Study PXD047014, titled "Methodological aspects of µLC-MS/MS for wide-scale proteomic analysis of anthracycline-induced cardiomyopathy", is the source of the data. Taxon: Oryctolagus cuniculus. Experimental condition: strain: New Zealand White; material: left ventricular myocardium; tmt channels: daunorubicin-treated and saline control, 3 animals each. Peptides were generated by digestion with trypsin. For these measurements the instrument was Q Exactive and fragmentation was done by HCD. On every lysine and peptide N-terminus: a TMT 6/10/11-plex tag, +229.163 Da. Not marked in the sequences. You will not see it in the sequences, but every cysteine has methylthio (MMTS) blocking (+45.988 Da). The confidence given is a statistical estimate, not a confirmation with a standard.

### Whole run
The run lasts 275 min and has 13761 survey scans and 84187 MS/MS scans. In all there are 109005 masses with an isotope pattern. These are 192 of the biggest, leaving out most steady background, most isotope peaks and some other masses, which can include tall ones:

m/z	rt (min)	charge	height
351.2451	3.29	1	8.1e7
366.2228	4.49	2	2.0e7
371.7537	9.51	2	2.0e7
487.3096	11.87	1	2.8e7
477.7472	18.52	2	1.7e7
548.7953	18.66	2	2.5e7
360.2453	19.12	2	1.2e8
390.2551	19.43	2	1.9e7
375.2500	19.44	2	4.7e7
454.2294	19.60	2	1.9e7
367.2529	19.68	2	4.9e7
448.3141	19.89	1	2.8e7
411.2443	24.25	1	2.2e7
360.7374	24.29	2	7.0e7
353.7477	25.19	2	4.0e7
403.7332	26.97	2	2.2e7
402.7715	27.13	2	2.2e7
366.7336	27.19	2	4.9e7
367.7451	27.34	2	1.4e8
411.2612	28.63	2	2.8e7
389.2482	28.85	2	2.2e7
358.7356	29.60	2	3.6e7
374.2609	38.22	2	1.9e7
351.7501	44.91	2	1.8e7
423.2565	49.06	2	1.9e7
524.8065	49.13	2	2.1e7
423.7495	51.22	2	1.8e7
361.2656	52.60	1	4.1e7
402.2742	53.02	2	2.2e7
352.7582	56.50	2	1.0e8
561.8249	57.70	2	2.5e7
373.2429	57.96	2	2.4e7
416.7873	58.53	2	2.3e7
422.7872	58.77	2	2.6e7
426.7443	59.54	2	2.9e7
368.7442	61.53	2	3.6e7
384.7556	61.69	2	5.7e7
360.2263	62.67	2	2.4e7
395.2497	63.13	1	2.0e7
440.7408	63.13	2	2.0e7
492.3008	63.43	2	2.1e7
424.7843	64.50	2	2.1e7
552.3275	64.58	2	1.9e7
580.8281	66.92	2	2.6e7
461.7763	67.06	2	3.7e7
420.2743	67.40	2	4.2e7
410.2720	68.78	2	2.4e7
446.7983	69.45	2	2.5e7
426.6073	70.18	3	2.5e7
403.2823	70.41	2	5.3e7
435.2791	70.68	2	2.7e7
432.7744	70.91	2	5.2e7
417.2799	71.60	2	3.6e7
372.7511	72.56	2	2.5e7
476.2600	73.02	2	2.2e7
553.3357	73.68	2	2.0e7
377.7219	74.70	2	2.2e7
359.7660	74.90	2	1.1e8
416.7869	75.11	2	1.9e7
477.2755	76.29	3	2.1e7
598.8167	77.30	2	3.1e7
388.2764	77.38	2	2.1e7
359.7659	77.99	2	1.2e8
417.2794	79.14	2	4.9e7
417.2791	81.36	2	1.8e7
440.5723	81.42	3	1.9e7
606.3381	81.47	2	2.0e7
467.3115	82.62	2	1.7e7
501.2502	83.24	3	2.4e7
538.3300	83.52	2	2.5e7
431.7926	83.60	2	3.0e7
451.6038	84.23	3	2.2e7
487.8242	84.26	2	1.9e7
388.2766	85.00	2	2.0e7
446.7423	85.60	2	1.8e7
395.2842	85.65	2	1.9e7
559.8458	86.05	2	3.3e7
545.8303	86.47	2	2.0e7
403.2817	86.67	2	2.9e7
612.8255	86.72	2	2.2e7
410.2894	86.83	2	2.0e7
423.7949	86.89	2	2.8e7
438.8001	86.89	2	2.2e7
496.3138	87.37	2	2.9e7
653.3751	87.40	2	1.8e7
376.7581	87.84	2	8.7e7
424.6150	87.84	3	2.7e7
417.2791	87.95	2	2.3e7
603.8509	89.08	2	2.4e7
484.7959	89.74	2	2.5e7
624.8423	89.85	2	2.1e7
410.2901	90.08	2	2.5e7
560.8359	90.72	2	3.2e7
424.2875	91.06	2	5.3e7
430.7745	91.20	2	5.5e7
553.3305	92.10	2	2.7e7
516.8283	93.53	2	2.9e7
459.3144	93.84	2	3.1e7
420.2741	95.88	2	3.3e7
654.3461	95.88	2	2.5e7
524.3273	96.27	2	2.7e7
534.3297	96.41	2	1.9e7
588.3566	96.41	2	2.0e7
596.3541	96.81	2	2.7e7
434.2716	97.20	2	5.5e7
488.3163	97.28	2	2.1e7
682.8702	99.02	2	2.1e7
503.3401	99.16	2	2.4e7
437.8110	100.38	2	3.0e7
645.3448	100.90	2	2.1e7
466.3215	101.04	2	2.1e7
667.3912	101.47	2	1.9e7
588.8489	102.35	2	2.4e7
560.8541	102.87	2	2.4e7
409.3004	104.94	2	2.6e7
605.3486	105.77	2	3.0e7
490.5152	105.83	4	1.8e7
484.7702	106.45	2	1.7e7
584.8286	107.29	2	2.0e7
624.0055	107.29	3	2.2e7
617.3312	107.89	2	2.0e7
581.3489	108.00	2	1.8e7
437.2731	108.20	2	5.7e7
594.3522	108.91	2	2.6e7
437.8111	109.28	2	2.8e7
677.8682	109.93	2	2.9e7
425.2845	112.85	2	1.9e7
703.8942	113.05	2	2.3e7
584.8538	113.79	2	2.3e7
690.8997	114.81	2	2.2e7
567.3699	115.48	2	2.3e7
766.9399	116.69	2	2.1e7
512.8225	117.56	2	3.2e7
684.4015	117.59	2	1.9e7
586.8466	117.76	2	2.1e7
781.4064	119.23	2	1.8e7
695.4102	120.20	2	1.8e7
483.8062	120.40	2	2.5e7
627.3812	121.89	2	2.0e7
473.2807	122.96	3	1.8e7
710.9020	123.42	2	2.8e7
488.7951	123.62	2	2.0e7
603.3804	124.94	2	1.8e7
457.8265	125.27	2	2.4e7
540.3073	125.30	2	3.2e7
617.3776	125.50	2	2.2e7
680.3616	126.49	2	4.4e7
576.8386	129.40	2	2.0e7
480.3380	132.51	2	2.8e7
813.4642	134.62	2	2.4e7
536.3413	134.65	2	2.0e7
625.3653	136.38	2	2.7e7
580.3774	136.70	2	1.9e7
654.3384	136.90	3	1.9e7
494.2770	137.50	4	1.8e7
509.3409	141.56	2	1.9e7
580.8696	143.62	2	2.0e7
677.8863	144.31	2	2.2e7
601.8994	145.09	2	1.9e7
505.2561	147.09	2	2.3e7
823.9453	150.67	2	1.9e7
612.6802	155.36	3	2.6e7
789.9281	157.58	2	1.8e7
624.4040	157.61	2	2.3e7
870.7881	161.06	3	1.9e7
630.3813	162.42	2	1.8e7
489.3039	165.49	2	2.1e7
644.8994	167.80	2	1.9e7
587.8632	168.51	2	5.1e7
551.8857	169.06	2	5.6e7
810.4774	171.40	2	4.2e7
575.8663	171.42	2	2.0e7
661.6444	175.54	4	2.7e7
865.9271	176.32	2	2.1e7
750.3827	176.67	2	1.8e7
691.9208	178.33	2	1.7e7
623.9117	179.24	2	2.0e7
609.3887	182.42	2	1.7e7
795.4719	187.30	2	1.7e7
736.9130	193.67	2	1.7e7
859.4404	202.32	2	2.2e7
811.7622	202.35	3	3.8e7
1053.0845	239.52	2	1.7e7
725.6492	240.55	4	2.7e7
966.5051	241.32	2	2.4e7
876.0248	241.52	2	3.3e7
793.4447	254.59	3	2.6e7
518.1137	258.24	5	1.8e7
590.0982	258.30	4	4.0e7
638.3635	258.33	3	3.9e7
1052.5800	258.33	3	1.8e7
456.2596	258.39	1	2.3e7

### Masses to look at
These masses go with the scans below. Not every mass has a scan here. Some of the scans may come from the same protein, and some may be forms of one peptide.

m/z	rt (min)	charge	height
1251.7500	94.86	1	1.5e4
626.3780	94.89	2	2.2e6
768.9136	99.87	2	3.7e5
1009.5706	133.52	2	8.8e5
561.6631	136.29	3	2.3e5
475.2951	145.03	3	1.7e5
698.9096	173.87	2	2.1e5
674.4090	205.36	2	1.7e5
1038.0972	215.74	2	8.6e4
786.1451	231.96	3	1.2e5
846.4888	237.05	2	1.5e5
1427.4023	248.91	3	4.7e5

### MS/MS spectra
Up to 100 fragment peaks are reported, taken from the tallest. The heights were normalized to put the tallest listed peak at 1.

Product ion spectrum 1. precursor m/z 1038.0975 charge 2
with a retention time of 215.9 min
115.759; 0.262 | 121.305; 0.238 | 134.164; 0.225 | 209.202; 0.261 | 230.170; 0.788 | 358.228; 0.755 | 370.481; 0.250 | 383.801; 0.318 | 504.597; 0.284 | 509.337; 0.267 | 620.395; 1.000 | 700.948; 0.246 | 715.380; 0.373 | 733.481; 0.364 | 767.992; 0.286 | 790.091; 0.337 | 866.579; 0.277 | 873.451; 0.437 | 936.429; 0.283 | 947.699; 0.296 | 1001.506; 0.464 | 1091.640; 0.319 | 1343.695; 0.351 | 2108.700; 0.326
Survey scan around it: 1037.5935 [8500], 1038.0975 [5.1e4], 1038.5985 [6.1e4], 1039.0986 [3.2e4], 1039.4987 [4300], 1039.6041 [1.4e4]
Potential peptides: {"QVEEGTQVLELPFK": "90%"}
Source protein: Antithrombin-III (SERPINC1, G1SIK0)
Peaks accounted for: 620.40 is y3, 733.48 is y4, 358.23 is b1, 715.38 is b4, 873.45 is b6, 1001.51 is b7, 230.17 is whole tag

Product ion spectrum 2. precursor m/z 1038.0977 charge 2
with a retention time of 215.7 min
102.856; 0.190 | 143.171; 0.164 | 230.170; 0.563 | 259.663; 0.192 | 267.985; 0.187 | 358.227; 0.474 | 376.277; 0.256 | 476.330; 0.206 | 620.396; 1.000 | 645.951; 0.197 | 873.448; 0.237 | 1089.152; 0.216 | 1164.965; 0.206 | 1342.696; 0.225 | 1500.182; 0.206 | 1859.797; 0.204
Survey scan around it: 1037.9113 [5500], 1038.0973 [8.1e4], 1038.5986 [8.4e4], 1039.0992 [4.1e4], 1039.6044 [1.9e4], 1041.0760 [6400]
Same precursor as scan 1 and at about the same time. Recurring here: scan 1's b1, b6 and y3.
Potential peptides: {"QVEEGTQVLELPFK": "90%"}
Source protein: Antithrombin-III (SERPINC1, G1SIK0)
Peaks accounted for: 376.28 is y1, 620.40 is y3, 358.23 is b1, 873.45 is b6, 1342.70 is b10, 230.17 is whole tag

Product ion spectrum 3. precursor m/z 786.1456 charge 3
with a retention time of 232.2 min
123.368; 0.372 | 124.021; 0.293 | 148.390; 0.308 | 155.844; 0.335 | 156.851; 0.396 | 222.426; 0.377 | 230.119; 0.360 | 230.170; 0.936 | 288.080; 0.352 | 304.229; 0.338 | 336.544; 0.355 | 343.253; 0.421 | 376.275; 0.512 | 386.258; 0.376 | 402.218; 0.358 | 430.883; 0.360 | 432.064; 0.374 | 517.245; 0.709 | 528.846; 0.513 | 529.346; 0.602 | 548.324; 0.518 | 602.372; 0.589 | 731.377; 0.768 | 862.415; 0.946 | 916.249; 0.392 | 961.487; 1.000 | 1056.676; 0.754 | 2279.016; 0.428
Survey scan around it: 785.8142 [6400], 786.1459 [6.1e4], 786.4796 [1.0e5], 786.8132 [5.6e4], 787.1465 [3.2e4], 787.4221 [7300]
Potential peptides: {"GDDITMVLILPKPEK": "99%"}
Source protein: Antithrombin-III (SERPINC1, G1SIK0)
Peaks accounted for: 376.28 is y1, 602.37 is y3, 1056.68 is y5, 528.85 is y5^2, 402.22 is b2, 517.25 is b3, 731.38 is b5, 862.42 is b6, 961.49 is b7, 230.17 is whole tag, 529.35 is y5^2 13C

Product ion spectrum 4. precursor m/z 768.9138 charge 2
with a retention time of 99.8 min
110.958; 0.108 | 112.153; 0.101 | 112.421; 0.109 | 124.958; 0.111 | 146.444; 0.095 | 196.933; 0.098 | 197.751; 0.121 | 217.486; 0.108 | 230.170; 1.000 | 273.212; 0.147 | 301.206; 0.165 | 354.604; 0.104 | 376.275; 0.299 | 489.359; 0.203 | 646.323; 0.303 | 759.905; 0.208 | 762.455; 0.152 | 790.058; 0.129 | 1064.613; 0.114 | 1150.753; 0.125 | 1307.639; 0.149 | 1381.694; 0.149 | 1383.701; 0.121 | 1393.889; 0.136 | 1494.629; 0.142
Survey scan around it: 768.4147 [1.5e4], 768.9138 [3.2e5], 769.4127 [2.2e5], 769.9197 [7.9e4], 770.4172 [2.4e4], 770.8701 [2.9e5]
Potential peptides: {"ATEDEGSELK": "99%"}
Source protein: Antithrombin-III (SERPINC1, G1SIK0)
Peaks accounted for: 376.28 is y1, 489.36 is y2, 762.46 is y5, 301.21 is b1, 646.32 is b4, 273.21 is a1, 759.91 is p-18^2, 230.17 is whole tag

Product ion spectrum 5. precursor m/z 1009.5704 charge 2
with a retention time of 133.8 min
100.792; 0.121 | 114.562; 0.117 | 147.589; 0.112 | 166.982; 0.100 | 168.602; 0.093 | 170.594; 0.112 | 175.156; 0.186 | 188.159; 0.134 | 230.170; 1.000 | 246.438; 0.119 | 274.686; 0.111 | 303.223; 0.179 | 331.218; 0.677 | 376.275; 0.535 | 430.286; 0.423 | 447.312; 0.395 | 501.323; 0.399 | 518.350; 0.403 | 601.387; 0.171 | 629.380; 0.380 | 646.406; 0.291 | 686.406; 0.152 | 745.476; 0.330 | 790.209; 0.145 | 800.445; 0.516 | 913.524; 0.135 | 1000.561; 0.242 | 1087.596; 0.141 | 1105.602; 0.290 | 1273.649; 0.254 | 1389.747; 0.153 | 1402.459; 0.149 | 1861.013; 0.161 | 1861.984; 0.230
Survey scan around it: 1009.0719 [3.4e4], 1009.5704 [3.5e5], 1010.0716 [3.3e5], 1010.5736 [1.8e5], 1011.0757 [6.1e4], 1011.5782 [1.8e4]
Potential peptides: {"TVAQGNLSSADVQAAK": "99%"}
Source protein: Cytochrome b-c1 complex subunit 2, mitochondrial (LOC100347143, G1SKN0)
Peaks accounted for: 376.28 is y1, 447.31 is y2, 518.35 is y3, 646.41 is y4, 745.48 is y5, 1105.60 is y9, 1389.75 is y12, 331.22 is b1, 430.29 is b2, 501.32 is b3, 629.38 is b4, 686.41 is b5, 800.45 is b6, 913.52 is b7, 1000.56 is b8, 1087.60 is b9, 1273.65 is b11, 303.22 is a1, 601.39 is a4, 230.17 is whole tag

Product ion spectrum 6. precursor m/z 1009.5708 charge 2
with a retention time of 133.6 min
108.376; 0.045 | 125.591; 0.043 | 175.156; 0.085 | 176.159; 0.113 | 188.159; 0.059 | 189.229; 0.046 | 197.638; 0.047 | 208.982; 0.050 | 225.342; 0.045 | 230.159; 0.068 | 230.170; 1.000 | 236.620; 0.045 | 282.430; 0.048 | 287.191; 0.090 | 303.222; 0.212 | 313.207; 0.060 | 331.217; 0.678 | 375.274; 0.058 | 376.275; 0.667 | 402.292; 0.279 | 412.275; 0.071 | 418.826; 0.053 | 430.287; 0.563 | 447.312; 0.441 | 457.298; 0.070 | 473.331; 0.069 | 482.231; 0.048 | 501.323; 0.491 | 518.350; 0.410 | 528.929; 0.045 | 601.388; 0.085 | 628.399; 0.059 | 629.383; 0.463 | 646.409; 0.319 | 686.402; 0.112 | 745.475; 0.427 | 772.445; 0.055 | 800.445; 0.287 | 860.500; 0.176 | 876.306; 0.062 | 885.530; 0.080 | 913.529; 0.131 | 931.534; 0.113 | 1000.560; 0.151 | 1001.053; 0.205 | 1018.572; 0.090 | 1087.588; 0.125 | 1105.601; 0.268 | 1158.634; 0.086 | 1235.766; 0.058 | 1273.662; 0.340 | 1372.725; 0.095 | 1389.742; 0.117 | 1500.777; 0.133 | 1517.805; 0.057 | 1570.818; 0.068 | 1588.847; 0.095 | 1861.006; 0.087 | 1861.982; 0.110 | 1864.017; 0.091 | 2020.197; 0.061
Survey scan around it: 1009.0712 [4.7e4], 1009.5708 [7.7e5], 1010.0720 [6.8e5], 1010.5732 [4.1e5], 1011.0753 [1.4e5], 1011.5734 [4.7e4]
Same precursor as scan 5 and at about the same time. Shared peaks include scan 5's b11, y1, y2, y3, y4, y5, y9 and y12.
Potential peptides: {"TVAQGNLSSADVQAAK": "99%"}
Source protein: Cytochrome b-c1 complex subunit 2, mitochondrial (LOC100347143, G1SKN0)
Peaks accounted for: 376.28 is y1, 447.31 is y2, 518.35 is y3, 646.41 is y4, 745.48 is y5, 860.50 is y6, 931.53 is y7, 1018.57 is y8, 1105.60 is y9, 1389.74 is y12, 1517.81 is y13, 1588.85 is y14, 331.22 is b1, 430.29 is b2, 501.32 is b3, 629.38 is b4, 686.40 is b5, 800.45 is b6, 913.53 is b7, 1000.56 is b8, 1087.59 is b9, 1158.63 is b10, 1273.66 is b11, 1372.73 is b12, 1500.78 is b13, 628.40 is y4-18, 412.28 is b2-18, 303.22 is a1, 402.29 is a2, 473.33 is a3, 601.39 is a4, 772.45 is a6, 885.53 is a7, 1001.05 is p-17^2, 230.17 is whole tag

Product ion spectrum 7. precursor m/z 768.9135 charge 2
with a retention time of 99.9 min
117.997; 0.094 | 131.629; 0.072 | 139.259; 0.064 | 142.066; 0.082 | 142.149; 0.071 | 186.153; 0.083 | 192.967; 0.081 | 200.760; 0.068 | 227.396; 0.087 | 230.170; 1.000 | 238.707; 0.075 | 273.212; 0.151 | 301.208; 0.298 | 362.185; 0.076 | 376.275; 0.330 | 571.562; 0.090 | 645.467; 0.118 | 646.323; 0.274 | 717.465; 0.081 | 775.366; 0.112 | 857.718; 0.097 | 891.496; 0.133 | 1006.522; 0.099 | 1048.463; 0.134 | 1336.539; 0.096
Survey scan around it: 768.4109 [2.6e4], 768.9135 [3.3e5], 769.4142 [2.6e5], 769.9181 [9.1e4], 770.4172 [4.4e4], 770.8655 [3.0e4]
The same precursor as scan 4 and at about the same time. The peaks in common include that scan's b1, b4 and y1.
Potential peptides: {"ATEDEGSELK": "99%"}
Source protein: Antithrombin-III (SERPINC1, G1SIK0)
Peaks accounted for: 376.28 is y1, 891.50 is y6, 1006.52 is y7, 301.21 is b1, 646.32 is b4, 775.37 is b5, 1048.46 is b8, 273.21 is a1, 230.17 is whole tag

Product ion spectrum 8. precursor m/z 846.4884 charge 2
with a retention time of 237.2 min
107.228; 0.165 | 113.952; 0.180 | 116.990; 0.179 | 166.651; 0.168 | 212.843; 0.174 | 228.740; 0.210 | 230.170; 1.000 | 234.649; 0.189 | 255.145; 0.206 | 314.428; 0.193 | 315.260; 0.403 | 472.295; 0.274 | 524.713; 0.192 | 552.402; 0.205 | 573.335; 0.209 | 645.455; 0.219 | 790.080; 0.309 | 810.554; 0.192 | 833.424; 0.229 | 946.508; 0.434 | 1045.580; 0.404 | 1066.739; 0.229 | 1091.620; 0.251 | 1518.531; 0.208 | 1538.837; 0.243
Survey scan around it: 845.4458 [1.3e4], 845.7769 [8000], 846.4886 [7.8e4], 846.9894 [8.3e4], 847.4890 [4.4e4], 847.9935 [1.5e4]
Potential peptides: {"LEETMLVVYLPR": "90%"}
Source protein: Antithrombin-III (SERPINC1, G1SIK0)
Peaks accounted for: 1091.62 is y9, 472.30 is b2, 833.42 is b5, 946.51 is b6, 1045.58 is b7, 255.15 is y2-17, 315.26 is a1, 230.17 is whole tag

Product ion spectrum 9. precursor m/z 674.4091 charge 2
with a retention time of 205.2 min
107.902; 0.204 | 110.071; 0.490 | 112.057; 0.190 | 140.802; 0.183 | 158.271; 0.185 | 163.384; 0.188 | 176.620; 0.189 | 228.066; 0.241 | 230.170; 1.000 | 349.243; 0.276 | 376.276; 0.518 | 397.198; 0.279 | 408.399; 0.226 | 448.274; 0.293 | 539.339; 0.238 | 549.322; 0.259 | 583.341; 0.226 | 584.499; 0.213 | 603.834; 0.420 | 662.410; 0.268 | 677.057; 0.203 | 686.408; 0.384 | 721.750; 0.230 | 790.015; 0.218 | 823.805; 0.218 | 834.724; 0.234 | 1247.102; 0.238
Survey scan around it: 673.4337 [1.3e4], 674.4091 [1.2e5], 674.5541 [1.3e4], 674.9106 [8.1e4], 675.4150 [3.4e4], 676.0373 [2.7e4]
Potential peptides: {"FATIFYK": "98%"}
Source protein: Antithrombin-III (SERPINC1, G1SIK0)
Peaks accounted for: 376.28 is y1, 539.34 is y2, 686.41 is y3, 448.27 is b2, 549.32 is b3, 662.41 is b4, 349.24 is a1, 230.17 is whole tag

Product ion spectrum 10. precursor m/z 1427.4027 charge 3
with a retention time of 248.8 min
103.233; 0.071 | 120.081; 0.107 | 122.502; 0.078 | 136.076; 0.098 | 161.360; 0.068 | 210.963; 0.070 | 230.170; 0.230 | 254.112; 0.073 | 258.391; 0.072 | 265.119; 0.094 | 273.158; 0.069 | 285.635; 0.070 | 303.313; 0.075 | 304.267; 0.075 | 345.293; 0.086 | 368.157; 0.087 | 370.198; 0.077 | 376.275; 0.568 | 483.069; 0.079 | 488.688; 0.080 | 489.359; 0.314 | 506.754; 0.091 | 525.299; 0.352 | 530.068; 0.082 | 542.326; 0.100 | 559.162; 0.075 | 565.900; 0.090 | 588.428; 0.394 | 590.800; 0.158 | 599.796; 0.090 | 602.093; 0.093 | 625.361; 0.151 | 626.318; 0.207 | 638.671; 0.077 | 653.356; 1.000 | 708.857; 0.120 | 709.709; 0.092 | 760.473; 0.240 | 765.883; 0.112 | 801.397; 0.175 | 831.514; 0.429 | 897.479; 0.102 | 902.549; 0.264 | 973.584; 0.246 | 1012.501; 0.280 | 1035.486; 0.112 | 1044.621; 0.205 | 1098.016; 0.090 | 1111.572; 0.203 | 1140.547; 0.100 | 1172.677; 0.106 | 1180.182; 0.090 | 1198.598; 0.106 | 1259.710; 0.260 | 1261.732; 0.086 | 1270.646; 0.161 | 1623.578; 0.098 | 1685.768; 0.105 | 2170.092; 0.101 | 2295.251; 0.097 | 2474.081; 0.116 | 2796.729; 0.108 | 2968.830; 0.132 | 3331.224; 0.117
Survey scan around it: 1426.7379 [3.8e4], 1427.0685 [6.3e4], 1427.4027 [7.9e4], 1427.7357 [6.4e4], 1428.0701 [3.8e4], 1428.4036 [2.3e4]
Potential peptides: {"GTHQPFDVSAFNASYTDSGLFGIYTISQAAAAGDVIK picked at isotope +2": "99%"}
Source protein: Cytochrome b-c1 complex subunit 2, mitochondrial (LOC100347143, G1SKN0)
Peaks accounted for: 376.28 is y1, 489.36 is y2, 588.43 is y3, 760.47 is y5, 831.51 is y6, 902.55 is y7, 973.58 is y8, 1044.62 is y9, 1172.68 is y10, 1259.71 is y11, 525.30 is b3, 653.36 is b4, 897.48 is b6, 1012.50 is b7, 506.75 is b7^2, 1111.57 is b8, 1198.60 is b9, 708.86 is b11^2, 765.88 is b12^2, 801.40 is b13^2, 590.80 is b9-18^2, 626.32 is b10-18^2, 625.36 is a4, 265.12 is internal YT, 120.08 is imm(F), 136.08 is imm(Y), 230.17 is whole tag

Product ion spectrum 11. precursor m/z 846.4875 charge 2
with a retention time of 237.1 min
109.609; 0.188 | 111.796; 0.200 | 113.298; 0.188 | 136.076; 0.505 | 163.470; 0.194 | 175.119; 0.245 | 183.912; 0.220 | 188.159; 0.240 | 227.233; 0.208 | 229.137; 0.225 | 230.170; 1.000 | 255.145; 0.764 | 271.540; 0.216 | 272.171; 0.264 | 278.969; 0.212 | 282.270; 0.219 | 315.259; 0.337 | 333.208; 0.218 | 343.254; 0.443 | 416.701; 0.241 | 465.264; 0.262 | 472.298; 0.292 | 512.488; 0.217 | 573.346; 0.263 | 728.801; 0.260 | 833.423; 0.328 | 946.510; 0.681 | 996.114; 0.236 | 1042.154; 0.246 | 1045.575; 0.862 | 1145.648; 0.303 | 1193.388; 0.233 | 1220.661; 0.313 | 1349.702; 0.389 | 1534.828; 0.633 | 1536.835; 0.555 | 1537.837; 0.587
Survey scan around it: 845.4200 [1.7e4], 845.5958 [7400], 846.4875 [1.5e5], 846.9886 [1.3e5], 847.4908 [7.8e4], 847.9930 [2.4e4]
Same precursor as scan 8 and at about the same time. The peaks in common include that scan's b2, b5, b6 and b7.
Potential peptides: {"LEETMLVVYLPR": "99%"}
Source protein: Antithrombin-III (SERPINC1, G1SIK0)
Peaks accounted for: 175.12 is y1, 272.17 is y2, 1220.66 is y10, 1349.70 is y11, 343.25 is b1, 472.30 is b2, 833.42 is b5, 946.51 is b6, 1045.58 is b7, 255.15 is y2-17, 315.26 is a1, 573.35 is a3, 136.08 is imm(Y), 230.17 is whole tag

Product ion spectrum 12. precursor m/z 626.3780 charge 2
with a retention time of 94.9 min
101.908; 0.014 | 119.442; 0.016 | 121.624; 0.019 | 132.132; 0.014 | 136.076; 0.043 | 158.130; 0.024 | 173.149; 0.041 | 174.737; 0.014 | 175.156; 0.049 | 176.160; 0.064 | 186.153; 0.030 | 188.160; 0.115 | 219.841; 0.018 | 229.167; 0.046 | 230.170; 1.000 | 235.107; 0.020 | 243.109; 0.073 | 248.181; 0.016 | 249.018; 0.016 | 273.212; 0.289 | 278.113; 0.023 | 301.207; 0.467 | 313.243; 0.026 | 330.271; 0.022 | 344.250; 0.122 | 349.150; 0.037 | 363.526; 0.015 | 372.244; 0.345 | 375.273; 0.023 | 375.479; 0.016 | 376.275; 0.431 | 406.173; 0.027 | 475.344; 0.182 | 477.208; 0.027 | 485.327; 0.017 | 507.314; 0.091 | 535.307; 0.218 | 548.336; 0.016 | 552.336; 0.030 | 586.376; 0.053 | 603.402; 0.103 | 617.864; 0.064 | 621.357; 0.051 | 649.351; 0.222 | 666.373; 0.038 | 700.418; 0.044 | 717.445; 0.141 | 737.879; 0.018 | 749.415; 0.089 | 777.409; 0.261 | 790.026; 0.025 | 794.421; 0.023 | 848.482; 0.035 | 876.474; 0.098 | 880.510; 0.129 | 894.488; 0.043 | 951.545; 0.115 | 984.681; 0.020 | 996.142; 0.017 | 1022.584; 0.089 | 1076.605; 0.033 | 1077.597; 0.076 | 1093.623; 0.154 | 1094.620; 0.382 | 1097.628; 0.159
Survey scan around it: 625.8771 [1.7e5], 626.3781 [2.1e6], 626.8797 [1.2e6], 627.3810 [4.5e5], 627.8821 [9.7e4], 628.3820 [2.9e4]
Potential peptides: {"AAYNQVK": "99%"}
Source protein: Cytochrome b-c1 complex subunit 2, mitochondrial (LOC100347143, G1SKN0)
Peaks accounted for: 376.28 is y1, 475.34 is y2, 603.40 is y3, 717.45 is y4, 880.51 is y5, 951.55 is y6, 301.21 is b1, 372.24 is b2, 535.31 is b3, 649.35 is b4, 777.41 is b5, 876.47 is b6, 586.38 is y3-17, 700.42 is y4-17, 273.21 is a1, 344.25 is a2, 507.31 is a3, 621.36 is a4, 749.42 is a5, 848.48 is a6, 617.86 is p-17^2, 235.11 is internal AY, 243.11 is internal NQ, 278.11 is internal YN, 349.15 is internal AYN, 406.17 is internal YNQ, 477.21 is internal AYNQ, 136.08 is imm(Y), 230.17 is whole tag

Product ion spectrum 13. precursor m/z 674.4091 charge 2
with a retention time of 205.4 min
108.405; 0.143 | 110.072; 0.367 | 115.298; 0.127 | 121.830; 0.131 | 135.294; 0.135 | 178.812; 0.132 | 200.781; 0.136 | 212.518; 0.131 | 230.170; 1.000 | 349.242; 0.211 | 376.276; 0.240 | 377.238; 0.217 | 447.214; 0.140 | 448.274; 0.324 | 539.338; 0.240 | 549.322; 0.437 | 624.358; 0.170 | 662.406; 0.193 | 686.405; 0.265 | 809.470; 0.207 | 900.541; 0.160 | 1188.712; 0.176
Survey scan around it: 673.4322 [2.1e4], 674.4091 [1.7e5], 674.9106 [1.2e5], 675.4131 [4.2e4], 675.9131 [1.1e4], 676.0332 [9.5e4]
Same precursor as scan 9 and at about the same time. Recurring here: that scan's b2, b3, b4, y1, y2 and y3.
Potential peptides: {"FATIFYK": "99%"}
Source protein: Antithrombin-III (SERPINC1, G1SIK0)
Peaks accounted for: 376.28 is y1, 539.34 is y2, 686.41 is y3, 900.54 is y5, 377.24 is b1, 448.27 is b2, 549.32 is b3, 662.41 is b4, 809.47 is b5, 349.24 is a1, 230.17 is whole tag

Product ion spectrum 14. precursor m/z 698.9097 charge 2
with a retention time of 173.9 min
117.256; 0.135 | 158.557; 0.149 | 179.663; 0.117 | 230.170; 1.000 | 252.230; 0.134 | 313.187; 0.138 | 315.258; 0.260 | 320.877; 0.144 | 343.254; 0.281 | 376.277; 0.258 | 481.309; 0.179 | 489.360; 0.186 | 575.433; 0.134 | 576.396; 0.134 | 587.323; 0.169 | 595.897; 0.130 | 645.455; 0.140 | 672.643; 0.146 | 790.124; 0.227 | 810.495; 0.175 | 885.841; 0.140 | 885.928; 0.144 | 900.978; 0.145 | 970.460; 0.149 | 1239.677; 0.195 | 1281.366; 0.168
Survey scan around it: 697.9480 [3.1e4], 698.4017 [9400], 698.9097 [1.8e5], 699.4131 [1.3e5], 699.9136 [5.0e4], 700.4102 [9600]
Potential peptides: {"IEDSFSLK": "98%"}
Source protein: Antithrombin-III (SERPINC1, G1SIK0)
Peaks accounted for: 376.28 is y1, 489.36 is y2, 576.40 is y3, 810.50 is y5, 343.25 is b1, 587.32 is b3, 315.26 is a1, 230.17 is whole tag

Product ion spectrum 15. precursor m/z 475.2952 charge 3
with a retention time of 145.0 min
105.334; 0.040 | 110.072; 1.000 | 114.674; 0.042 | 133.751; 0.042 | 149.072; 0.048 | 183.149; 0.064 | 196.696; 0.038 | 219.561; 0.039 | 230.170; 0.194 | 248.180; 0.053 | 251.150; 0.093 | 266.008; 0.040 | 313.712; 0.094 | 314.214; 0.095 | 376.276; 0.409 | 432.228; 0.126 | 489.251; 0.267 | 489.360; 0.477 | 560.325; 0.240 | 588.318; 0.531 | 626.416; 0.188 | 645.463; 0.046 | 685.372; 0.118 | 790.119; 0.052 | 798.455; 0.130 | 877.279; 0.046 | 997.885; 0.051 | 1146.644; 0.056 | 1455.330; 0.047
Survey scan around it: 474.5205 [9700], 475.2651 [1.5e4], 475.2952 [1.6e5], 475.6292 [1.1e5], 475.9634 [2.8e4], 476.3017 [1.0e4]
Potential peptides: {"SDGVPIHLK": "99%"}
Source protein: Cytochrome c oxidase subunit 7A2-like, mitochondrial (LOC100345955, G1TMH7)
Peaks accounted for: 376.28 is y1, 489.36 is y2, 626.42 is y3, 313.71 is y3^2, 432.23 is b2, 489.25 is b3, 588.32 is b4, 685.37 is b5, 798.46 is b6, 560.33 is a4, 251.15 is internal IH, 110.07 is imm(H), 230.17 is whole tag

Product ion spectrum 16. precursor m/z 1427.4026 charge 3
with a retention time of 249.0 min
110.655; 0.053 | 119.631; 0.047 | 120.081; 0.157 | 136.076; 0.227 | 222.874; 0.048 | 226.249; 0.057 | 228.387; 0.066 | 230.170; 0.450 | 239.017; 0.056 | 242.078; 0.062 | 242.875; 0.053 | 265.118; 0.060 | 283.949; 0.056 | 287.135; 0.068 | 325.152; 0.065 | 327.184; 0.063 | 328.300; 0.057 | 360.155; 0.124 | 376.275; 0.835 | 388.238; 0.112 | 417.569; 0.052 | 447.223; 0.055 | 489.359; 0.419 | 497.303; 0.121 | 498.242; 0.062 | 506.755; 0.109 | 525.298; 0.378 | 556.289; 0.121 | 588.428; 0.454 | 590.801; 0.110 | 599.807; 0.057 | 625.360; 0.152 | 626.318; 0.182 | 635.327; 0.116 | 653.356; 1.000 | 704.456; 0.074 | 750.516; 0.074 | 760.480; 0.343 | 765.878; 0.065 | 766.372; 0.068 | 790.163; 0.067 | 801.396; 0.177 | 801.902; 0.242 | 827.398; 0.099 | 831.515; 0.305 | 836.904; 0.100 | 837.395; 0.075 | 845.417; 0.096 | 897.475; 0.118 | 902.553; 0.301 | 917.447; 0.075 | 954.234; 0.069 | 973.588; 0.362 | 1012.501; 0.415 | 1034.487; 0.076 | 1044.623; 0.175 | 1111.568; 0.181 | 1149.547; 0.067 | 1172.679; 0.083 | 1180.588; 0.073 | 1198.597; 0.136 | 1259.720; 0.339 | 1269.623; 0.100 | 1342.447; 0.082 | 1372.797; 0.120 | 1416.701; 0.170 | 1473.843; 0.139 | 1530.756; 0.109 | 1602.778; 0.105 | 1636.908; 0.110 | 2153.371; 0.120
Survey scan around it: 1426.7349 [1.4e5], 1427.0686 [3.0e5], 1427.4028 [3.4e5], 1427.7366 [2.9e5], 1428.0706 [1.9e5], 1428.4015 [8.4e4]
Potential peptides: {"GTHQPFDVSAFNASYTDSGLFGIYTISQAAAAGDVIK picked at isotope +2": "99%"}
Source protein: Cytochrome b-c1 complex subunit 2, mitochondrial (LOC100347143, G1SKN0)
Peaks accounted for: 376.28 is y1, 489.36 is y2, 588.43 is y3, 760.48 is y5, 831.52 is y6, 902.55 is y7, 973.59 is y8, 1044.62 is y9, 1172.68 is y10, 1259.72 is y11, 1372.80 is y12, 1473.84 is y13, 1636.91 is y14, 388.24 is b2, 525.30 is b3, 653.36 is b4, 327.18 is b4^2, 897.48 is b6, 1012.50 is b7, 506.76 is b7^2, 1111.57 is b8, 556.29 is b8^2, 1198.60 is b9, 599.81 is b9^2, 1269.62 is b10, 635.33 is b10^2, 1416.70 is b11, 1530.76 is b12, 765.88 is b12^2, 801.40 is b13^2, 1034.49 is b17^2, 498.24 is b7-17^2, 1180.59 is b9-18, 590.80 is b9-18^2, 626.32 is b10-18^2, 917.45 is b15-18^2, 497.30 is a3, 625.36 is a4, 265.12 is internal YT, 287.14 is internal SQA, 360.16 is internal PFD, 120.08 is imm(F), 136.08 is imm(Y), 230.17 is whole tag, 801.90 is b13^2 13C

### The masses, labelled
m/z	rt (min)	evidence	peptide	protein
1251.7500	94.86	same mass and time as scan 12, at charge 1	AAYNQVK	Cytochrome b-c1 complex subunit 2, mitochondrial (G1SKN0)
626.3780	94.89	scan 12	AAYNQVK	Cytochrome b-c1 complex subunit 2, mitochondrial (G1SKN0)
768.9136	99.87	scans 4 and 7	ATEDEGSELK	SERPINC1
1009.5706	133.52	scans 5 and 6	TVAQGNLSSADVQAAK	Cytochrome b-c1 complex subunit 2, mitochondrial (G1SKN0)
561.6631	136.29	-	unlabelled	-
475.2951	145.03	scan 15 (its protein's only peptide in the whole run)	SDGVPIHLK	Cytochrome c oxidase subunit 7A2-like, mitochondrial (G1TMH7) (rests on one peptide)
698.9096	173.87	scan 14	IEDSFSLK	SERPINC1
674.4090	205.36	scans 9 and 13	FATIFYK	SERPINC1
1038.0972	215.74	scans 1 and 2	QVEEGTQVLELPFK	SERPINC1
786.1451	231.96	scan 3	GDDITMVLILPKPEK	SERPINC1
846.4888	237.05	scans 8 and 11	LEETMLVVYLPR	SERPINC1
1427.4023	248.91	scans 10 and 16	GTHQPFDVSAFNASYTDSGLFGIYTISQAAAAGDVIK picked at isotope +2	Cytochrome b-c1 complex subunit 2, mitochondrial (G1SKN0)

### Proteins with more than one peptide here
- Scans 1, 2, 3, 4, 7, 8, 9, 11, 13 and 14: 6 peptides of Antithrombin-III (SERPINC1, G1SIK0). These scans cover residues 63-72, 91-97, 295-323, 344-355 and 358-365 of its 465 residues.
- Scans 5, 6, 10, 12 and 16: 3 peptides of Cytochrome b-c1 complex subunit 2, mitochondrial (LOC100347143, G1SKN0). These scans cover residues 316-375 of its 453 residues.